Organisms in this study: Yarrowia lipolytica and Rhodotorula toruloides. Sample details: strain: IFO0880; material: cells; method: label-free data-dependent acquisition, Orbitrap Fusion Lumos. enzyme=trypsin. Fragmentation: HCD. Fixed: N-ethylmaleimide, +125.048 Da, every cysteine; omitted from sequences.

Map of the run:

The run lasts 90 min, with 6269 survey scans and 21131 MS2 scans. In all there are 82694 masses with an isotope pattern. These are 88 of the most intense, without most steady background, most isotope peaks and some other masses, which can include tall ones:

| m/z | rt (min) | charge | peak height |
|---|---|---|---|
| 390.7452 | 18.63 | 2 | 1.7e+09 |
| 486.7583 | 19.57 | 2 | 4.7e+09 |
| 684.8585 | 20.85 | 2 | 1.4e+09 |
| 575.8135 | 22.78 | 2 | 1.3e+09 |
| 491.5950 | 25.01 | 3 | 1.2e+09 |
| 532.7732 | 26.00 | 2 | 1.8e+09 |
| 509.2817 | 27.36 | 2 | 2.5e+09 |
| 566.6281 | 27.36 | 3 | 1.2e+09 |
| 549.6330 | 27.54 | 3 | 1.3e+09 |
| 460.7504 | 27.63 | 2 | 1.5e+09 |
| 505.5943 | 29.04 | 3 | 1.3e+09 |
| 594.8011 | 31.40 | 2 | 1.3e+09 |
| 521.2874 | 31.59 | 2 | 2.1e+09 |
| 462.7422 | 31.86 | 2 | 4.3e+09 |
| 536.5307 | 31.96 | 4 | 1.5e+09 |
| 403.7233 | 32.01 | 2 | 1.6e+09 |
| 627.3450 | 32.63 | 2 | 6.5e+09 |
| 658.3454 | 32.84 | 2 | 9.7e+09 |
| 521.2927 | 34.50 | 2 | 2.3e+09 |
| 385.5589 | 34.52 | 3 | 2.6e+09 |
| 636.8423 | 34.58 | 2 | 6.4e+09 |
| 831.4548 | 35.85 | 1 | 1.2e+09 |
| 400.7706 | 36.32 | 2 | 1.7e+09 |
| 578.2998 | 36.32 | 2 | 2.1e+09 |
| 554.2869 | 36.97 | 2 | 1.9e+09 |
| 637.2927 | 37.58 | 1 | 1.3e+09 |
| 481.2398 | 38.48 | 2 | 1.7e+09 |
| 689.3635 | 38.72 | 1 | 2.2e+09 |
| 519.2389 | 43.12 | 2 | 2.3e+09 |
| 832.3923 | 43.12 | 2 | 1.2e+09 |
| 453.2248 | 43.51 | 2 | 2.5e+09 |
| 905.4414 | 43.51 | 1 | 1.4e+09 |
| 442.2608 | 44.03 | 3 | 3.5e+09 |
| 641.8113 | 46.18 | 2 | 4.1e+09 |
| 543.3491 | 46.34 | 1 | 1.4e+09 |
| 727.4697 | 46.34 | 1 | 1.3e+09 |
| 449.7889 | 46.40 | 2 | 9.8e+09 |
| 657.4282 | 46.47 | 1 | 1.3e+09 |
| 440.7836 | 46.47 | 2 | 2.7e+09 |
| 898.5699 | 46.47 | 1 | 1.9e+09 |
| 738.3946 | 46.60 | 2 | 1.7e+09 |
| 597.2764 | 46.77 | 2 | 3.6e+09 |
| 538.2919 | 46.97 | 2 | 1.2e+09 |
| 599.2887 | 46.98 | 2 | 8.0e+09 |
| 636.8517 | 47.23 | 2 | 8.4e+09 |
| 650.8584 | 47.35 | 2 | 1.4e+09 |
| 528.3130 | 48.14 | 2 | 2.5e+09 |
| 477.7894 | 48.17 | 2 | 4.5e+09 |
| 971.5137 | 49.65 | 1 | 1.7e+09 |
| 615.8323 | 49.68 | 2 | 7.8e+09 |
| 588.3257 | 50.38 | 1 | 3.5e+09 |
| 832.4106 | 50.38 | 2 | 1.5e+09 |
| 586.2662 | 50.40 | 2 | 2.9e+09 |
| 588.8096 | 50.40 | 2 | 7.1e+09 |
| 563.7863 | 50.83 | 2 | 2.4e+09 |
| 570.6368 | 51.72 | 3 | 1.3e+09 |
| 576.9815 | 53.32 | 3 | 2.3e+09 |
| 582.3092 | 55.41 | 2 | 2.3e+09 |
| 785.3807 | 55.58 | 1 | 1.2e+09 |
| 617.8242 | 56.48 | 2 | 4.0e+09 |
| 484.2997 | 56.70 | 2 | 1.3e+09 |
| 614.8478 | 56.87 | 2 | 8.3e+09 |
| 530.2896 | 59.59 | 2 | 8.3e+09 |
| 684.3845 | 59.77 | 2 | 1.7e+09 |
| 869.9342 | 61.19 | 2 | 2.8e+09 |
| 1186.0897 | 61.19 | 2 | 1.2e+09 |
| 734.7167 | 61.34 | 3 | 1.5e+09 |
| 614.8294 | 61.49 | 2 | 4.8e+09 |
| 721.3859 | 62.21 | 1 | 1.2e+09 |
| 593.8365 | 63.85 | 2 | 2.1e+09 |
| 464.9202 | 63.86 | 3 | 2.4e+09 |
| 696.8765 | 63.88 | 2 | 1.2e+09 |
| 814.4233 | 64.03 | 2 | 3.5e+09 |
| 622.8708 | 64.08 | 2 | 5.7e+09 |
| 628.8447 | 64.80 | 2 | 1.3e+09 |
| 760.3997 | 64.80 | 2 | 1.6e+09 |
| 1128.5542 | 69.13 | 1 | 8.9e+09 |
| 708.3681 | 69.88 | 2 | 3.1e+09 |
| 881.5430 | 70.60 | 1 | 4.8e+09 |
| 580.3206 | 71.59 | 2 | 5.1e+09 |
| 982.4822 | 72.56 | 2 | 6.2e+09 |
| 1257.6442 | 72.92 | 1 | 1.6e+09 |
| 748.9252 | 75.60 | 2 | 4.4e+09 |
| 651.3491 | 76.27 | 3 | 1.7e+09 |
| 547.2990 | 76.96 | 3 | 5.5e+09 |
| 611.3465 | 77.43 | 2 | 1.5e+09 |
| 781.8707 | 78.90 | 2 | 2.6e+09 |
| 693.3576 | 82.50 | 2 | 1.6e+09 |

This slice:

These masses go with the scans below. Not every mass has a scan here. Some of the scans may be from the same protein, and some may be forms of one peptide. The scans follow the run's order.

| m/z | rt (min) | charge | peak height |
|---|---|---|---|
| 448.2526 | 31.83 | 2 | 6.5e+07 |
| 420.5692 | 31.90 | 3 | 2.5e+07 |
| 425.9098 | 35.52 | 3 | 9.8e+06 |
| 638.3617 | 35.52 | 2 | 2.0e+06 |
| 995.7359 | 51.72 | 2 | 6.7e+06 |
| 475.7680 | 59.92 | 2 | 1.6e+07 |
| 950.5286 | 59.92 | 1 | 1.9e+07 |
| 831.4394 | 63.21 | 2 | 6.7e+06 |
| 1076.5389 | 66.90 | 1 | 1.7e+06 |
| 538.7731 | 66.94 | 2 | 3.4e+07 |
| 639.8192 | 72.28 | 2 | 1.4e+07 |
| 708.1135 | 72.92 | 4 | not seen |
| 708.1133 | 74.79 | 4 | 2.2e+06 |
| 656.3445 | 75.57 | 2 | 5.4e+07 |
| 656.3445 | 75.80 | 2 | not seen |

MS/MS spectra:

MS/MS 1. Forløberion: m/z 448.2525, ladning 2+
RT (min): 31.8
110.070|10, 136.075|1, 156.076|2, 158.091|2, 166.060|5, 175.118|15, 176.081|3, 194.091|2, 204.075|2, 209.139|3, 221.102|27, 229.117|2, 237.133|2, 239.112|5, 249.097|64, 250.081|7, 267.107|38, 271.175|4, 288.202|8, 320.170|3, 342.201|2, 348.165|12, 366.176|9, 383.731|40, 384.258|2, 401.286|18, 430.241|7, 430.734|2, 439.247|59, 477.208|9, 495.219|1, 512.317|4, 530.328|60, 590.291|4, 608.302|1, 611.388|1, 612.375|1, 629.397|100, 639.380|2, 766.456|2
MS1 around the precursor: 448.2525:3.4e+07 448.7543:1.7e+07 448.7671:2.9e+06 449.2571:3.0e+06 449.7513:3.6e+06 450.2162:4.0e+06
Likeliest peptide: EHVELLR (very strong)
From: HECT-type E3 ubiquitin transferase (FGENESH: predicted gene_6.181, A0A0K3CEP6)
Matched peaks:
immonium H 110.070
y1-NH3 158.091
y1 175.118
int HV-CO 209.139
int VE 229.117
int HV 237.133
a2 239.112
b2-H2O 249.097
b2 267.107
y2-NH3 271.175
y2 288.202
int VEL 342.201
b3-H2O 348.165
b3 366.176
y6^2 383.731
y3-NH3 384.258
y3 401.286
prec-H2O^2 439.247
b4-H2O 477.208
b4 495.219
y4-H2O 512.317
y4 530.328
b5-H2O 590.291
b5 608.302
y5-H2O 611.388
y5-NH3 612.375
y5 629.397
y6 766.456

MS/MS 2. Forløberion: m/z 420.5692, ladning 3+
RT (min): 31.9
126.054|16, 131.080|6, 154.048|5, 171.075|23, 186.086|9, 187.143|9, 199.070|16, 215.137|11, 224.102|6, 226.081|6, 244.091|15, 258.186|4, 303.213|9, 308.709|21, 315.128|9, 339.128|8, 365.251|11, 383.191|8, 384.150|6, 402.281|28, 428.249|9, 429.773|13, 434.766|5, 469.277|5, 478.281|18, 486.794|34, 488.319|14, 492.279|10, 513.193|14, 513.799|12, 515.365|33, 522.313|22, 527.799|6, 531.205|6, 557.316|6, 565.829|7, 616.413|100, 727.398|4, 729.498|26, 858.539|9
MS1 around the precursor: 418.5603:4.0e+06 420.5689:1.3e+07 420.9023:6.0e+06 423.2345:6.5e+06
Likeliest peptide: ESANEITIVRK (very strong)
From: HECT-type E3 ubiquitin transferase (FGENESH: predicted gene_6.181, A0A0K3CEP6)
Matched peaks:
int AN 186.086
int IT-CO 187.143
b2-H2O 199.070
int IT 215.137
int NE-H2O 226.081
int NE 244.091
y4^2 258.186
y2 303.213
y5^2 308.709
int ANE 315.128
y6^2 365.251
b4-H2O 384.150
y3 402.281
y7^2 429.773
y8-NH3^2 478.281
y8^2 486.794
b5-H2O 513.193
y9-NH3^2 513.799
y4 515.365
y9^2 522.313
b5 531.205
y10-NH3^2 557.316
y10^2 565.829
y5 616.413
y6 729.498
y7 858.539

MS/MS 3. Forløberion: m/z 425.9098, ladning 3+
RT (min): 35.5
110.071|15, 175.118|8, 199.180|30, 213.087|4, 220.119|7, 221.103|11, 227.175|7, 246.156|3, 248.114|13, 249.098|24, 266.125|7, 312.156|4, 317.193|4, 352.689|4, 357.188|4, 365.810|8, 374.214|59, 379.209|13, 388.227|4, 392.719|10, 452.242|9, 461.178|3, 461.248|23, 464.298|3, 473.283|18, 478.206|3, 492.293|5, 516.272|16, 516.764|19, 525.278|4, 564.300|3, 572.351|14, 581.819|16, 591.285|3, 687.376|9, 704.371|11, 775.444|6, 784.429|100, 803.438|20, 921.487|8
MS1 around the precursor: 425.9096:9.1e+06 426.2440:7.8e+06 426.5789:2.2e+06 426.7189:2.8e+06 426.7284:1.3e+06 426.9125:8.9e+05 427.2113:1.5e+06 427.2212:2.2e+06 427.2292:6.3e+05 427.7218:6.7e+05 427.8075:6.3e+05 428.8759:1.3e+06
Likeliest peptide: LLQHPDVVGAAR (very strong)
From: HECT-type E3 ubiquitin transferase (FGENESH: predicted gene_6.181, A0A0K3CEP6)
Matched peaks:
immonium H 110.071
y1 175.118
a2 199.180
int PD 213.087
b2 227.175
y2 246.156
int QH 266.125
int PDV 312.156
y3 317.193
b6^2 352.689
y4-NH3 357.188
y4 374.214
int LQH 379.209
y8^2 392.719
y9-H2O^2 452.242
y9^2 461.248
a4 464.298
y5 473.283
int QHPD 478.206
b4 492.293
y10-H2O^2 516.272
y10-NH3^2 516.764
y10^2 525.278
y6 572.351
y11^2 581.819
y7 687.376
b6 704.371
a7 775.444
y8 784.429
b7 803.438
y9 921.487

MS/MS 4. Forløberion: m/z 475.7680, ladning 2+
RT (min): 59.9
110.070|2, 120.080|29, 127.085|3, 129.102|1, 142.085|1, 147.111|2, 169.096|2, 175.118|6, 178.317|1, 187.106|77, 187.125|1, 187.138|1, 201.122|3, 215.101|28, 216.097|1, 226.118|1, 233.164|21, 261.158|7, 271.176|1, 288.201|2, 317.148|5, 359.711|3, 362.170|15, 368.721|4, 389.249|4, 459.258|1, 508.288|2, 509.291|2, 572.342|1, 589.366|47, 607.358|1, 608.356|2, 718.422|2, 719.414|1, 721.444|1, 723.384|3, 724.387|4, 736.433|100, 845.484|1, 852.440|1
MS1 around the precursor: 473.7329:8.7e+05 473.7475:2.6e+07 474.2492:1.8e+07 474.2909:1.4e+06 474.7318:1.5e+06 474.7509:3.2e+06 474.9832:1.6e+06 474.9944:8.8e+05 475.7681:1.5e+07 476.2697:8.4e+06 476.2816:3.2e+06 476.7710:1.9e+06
Likeliest peptide: DVFISTLR (strong)
From: HECT-type E3 ubiquitin transferase (FGENESH: predicted gene_6.181, A0A0K3CEP6)
Matched peaks:
immonium F 120.080
y1 175.118
a2 187.106
int IS 201.122
b2 215.101
int FI-CO 233.164
int FI 261.158
y2-NH3 271.176
y2 288.201
y6-H2O^2 359.711
b3 362.170
y6^2 368.721
y3 389.249
y4-NH3 459.258
y5-NH3 572.342
y5 589.366
y6-H2O 718.422
y6-NH3 719.414
y6 736.433

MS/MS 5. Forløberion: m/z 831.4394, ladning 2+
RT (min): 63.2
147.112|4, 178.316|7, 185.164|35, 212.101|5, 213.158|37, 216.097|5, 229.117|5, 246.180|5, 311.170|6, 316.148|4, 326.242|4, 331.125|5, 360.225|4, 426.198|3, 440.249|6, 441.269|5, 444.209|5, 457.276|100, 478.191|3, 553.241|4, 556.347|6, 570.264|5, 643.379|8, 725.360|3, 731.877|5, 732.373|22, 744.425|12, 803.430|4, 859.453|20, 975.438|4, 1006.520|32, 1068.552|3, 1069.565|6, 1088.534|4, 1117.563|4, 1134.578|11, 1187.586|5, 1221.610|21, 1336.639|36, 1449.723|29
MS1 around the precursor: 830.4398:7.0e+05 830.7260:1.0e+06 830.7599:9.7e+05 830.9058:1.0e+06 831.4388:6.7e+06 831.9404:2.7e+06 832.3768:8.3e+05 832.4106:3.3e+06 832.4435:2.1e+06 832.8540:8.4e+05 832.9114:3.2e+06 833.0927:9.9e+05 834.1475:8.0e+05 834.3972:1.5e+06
Likeliest peptide: IVIDSQFN(+0.98)TSVPNVK (very strong)
From: Dihydrolipoyl dehydrogenase (AAT19DRAFT_10040, A0A2T0A1Q7)
Matched peaks:
y1 147.112
a2 185.164
int PN 212.101
b2 213.158
int SQ 216.097
int ID 229.117
y2 246.180
int VPN 311.170
int IDS 316.148
b3 326.242
int DSQ 331.125
y3 360.225
y4-NH3 440.249
b4 441.269
int IDSQ 444.209
y4 457.276
int DSQF 478.191
y5 556.347
y6 643.379
y13^2 725.360
y7 744.425
b7 803.430
y8 859.453
y9 1006.520
b10-H2O 1088.534
y10-NH3 1117.563
y10 1134.578
b11-H2O 1187.586
y11 1221.610
y12 1336.639
y13 1449.723

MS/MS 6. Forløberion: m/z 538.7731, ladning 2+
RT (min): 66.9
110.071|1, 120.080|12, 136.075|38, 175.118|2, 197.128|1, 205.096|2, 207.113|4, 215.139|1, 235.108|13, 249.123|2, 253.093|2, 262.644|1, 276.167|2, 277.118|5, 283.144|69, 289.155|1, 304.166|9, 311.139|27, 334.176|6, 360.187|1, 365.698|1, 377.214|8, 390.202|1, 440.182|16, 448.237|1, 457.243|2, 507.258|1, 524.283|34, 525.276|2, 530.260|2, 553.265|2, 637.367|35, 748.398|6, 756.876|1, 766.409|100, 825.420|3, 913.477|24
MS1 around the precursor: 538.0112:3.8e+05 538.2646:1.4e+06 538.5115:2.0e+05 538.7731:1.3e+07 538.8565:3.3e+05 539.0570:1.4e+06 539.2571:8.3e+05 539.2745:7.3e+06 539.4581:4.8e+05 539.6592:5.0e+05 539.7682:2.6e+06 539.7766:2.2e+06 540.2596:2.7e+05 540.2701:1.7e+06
Likeliest peptide: YFEIFTTR (very strong)
From: HECT-type E3 ubiquitin transferase (FGENESH: predicted gene_6.181, A0A0K3CEP6)
Matched peaks:
immonium F 120.080
immonium Y 136.075
y1 175.118
int FT 249.123
y4^2 262.644
y2 276.167
int FE 277.118
a2 283.144
b2 311.139
y3-NH3 360.187
y3 377.214
int FEI 390.202
b3 440.182
y7-H2O^2 448.237
y7^2 457.243
y4-NH3 507.258
y4 524.283
prec-NH3^2 530.260
b4 553.265
y5 637.367
y6-H2O 748.398
y6 766.409
y7 913.477

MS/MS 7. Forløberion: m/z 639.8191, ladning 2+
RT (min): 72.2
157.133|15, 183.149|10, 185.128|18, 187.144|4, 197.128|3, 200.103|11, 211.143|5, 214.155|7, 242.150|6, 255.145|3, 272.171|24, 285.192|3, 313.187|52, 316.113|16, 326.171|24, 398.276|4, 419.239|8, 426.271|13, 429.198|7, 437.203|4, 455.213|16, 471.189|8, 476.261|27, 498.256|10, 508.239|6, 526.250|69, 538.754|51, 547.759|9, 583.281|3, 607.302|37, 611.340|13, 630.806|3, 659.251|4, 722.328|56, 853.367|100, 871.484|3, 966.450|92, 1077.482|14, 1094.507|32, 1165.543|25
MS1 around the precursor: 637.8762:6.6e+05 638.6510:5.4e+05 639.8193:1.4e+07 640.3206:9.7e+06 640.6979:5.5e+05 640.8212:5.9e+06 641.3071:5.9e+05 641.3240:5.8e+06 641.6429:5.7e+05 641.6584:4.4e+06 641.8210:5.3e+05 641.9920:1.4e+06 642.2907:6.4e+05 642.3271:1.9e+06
Likeliest peptide: IAQLMDMGFPR (very strong)
From: HECT-type E3 ubiquitin transferase (FGENESH: predicted gene_6.181, A0A0K3CEP6)
Matched peaks:
a2 157.133
b2 185.128
int AQ 200.103
int QL-CO 214.155
int QL 242.150
y2-NH3 255.145
y2 272.171
a3 285.192
b3 313.187
a4 398.276
y3 419.239
b4 426.271
y4 476.261
y9-H2O^2 538.754
y9^2 547.759
y10^2 583.281
y5 607.302
y6 722.328
y7 853.367
y8 966.450
y9-NH3 1077.482
y9 1094.507
y10 1165.543

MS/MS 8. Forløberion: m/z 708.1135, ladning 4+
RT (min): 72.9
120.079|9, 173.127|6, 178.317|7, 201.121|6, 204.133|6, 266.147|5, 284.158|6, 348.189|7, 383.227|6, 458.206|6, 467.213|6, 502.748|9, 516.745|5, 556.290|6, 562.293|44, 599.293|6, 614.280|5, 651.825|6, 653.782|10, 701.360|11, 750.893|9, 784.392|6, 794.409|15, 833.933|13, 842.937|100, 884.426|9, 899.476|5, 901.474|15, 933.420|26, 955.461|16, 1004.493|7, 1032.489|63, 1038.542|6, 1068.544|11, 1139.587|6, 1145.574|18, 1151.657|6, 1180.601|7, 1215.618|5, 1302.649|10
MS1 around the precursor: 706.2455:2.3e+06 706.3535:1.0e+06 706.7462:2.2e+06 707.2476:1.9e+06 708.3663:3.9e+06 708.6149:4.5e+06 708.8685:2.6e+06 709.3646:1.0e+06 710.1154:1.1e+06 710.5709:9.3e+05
Likeliest peptide: TGFGHVNYGVIPSVVYTHPEVAW(+15.99)VGK (very weak)
From: Dihydrolipoyl dehydrogenase (AAT19DRAFT_10040, A0A2T0A1Q7), if the peptide is right
Matched peaks:
immonium F 120.079
y2 204.133
int PSV-H2O 266.147
int PSV 284.158
int PSVV 383.227
b9-H2O^2 458.206
b9^2 467.213
b10^2 516.745
y15^3 562.293
b6 599.293
y11^2 651.825
y12^2 701.360
y13^2 750.893
y14^2 794.409
y15-H2O^2 833.933
y15^2 842.937
y16^2 899.476
y8 901.474
b9 933.420
b19-H2O^2 1004.493
b10 1032.489
y9 1038.542
y10 1139.587
b11 1145.574
y11 1302.649

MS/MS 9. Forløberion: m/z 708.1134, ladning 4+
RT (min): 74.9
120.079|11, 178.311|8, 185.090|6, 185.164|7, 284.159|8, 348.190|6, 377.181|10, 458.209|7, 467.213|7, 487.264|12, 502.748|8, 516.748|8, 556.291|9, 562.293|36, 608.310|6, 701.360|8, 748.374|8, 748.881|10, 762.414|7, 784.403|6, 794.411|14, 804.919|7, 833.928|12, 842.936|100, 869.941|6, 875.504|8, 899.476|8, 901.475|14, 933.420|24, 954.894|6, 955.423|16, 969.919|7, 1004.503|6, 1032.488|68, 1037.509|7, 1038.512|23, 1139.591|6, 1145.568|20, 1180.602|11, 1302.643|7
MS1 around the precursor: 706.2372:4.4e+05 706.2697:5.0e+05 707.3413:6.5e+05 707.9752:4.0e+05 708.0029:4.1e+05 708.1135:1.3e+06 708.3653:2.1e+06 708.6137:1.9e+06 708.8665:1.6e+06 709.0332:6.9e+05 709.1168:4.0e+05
Likeliest peptide: TGFGHVNYGVIPSVVYTHPEVAW(+15.99)VGK (very weak)
From: Dihydrolipoyl dehydrogenase (AAT19DRAFT_10040, A0A2T0A1Q7), if the peptide is right
Matched peaks:
immonium F 120.079
int PS 185.090
int PSV 284.159
int VNY 377.181
b9-H2O^2 458.209
b9^2 467.213
y4-H2O 487.264
b10^2 516.748
y15^3 562.293
y12^2 701.360
y14^2 794.411
y15-H2O^2 833.928
y15^2 842.936
y16^2 899.476
y8 901.475
b9 933.420
b19-H2O^2 1004.503
b10 1032.488
y10 1139.591
b11 1145.568
y11 1302.643

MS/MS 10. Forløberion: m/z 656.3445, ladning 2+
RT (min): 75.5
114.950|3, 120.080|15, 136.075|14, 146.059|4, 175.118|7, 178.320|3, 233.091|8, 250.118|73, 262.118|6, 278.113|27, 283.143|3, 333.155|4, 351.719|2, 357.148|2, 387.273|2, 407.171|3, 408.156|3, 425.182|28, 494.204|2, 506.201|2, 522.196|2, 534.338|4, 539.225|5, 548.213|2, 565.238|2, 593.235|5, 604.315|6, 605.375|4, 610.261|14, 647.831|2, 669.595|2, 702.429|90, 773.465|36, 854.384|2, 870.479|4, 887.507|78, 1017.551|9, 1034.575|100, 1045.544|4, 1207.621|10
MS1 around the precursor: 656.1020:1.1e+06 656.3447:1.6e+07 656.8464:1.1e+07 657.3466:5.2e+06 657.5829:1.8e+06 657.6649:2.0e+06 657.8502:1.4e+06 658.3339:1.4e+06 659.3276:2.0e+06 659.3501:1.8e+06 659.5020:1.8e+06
Likeliest peptide: NYFNAPAFLVR (very strong)
From: HECT-type E3 ubiquitin transferase (FGENESH: predicted gene_6.181, A0A0K3CEP6)
Matched peaks:
immonium F 120.080
immonium Y 136.075
y1 175.118
a2 250.118
int FN 262.118
b2 278.113
int FNA 333.155
y6^2 351.719
y3 387.273
b3-H2O 407.171
b3-NH3 408.156
b3 425.182
b4-NH3 522.196
y4 534.338
b4 539.225
b5-NH3 593.235
y5 605.375
b5 610.261
prec-NH3^2 647.831
y6 702.429
y7 773.465
y8-NH3 870.479
y8 887.507
y9-NH3 1017.551
y9 1034.575

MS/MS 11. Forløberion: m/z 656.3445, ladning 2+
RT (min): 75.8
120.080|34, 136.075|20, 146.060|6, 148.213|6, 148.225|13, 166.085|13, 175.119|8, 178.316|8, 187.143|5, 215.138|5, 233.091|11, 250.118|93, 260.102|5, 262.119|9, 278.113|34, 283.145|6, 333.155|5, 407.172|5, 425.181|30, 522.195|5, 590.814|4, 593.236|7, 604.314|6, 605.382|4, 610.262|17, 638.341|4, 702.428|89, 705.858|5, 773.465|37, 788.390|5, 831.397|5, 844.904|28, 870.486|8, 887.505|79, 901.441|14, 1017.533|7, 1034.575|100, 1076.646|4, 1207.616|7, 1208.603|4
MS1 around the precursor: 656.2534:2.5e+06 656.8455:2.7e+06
Same precursor as scan 10 and at about the same time. Shared peaks include scan 10's b3, b5, y1, y5, y6, y7, y8 and y9.
Likeliest peptide: NYFNAPAFLVR (very strong)
From: HECT-type E3 ubiquitin transferase (FGENESH: predicted gene_6.181, A0A0K3CEP6)
Matched peaks:
immonium F 120.080
immonium Y 136.075
y1 175.119
a2 250.118
b2-H2O 260.102
int FN 262.119
b2 278.113
int FNA 333.155
b3-H2O 407.172
b3 425.181
b4-NH3 522.195
y10-NH3^2 590.814
b5-NH3 593.236
y5 605.382
b5 610.262
y6 702.428
y7 773.465
y8-NH3 870.486
y8 887.505
y9 1034.575

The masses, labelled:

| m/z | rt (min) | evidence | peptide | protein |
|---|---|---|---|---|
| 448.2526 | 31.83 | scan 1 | EHVELLR | HECT-type E3 ubiquitin transferase (A0A0K3CEP6) |
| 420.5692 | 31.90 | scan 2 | ESANEITIVRK | HECT-type E3 ubiquitin transferase (A0A0K3CEP6) |
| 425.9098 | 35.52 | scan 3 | LLQHPDVVGAAR | HECT-type E3 ubiquitin transferase (A0A0K3CEP6) |
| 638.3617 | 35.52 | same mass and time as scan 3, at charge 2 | LLQHPDVVGAAR | HECT-type E3 ubiquitin transferase (A0A0K3CEP6) |
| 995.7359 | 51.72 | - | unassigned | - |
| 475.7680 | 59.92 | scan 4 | DVFISTLR | HECT-type E3 ubiquitin transferase (A0A0K3CEP6) |
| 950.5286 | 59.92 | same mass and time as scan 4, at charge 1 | DVFISTLR | HECT-type E3 ubiquitin transferase (A0A0K3CEP6) |
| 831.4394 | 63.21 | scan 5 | IVIDSQFN(+0.98)TSVPNVK | Dihydrolipoyl dehydrogenase (A0A2T0A1Q7) |
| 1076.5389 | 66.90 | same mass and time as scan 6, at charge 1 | YFEIFTTR | HECT-type E3 ubiquitin transferase (A0A0K3CEP6) |
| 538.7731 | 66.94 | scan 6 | YFEIFTTR | HECT-type E3 ubiquitin transferase (A0A0K3CEP6) |
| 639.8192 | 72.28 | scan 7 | IAQLMDMGFPR | HECT-type E3 ubiquitin transferase (A0A0K3CEP6) |
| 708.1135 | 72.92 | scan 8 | TGFGHVNYGVIPSVVYTHPEVAW(+15.99)VGK (only a guess) | Dihydrolipoyl dehydrogenase (A0A2T0A1Q7), if the peptide is right |
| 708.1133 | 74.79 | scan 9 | TGFGHVNYGVIPSVVYTHPEVAW(+15.99)VGK (only a guess) | Dihydrolipoyl dehydrogenase (A0A2T0A1Q7), if the peptide is right |
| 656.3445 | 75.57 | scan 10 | NYFNAPAFLVR | HECT-type E3 ubiquitin transferase (A0A0K3CEP6) |
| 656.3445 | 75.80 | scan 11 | NYFNAPAFLVR | HECT-type E3 ubiquitin transferase (A0A0K3CEP6) |

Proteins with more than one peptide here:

- Scans 1, 2, 3, 4, 6, 7, 10 and 11: 7 peptides of HECT-type E3 ubiquitin transferase (FGENESH: predicted gene_6.181, A0A0K3CEP6). These scans cover residues 689-703, 1240-1250, 1352-1362, 1383-1394, 1675-1682 and 2014-2024 of its 3819 residues.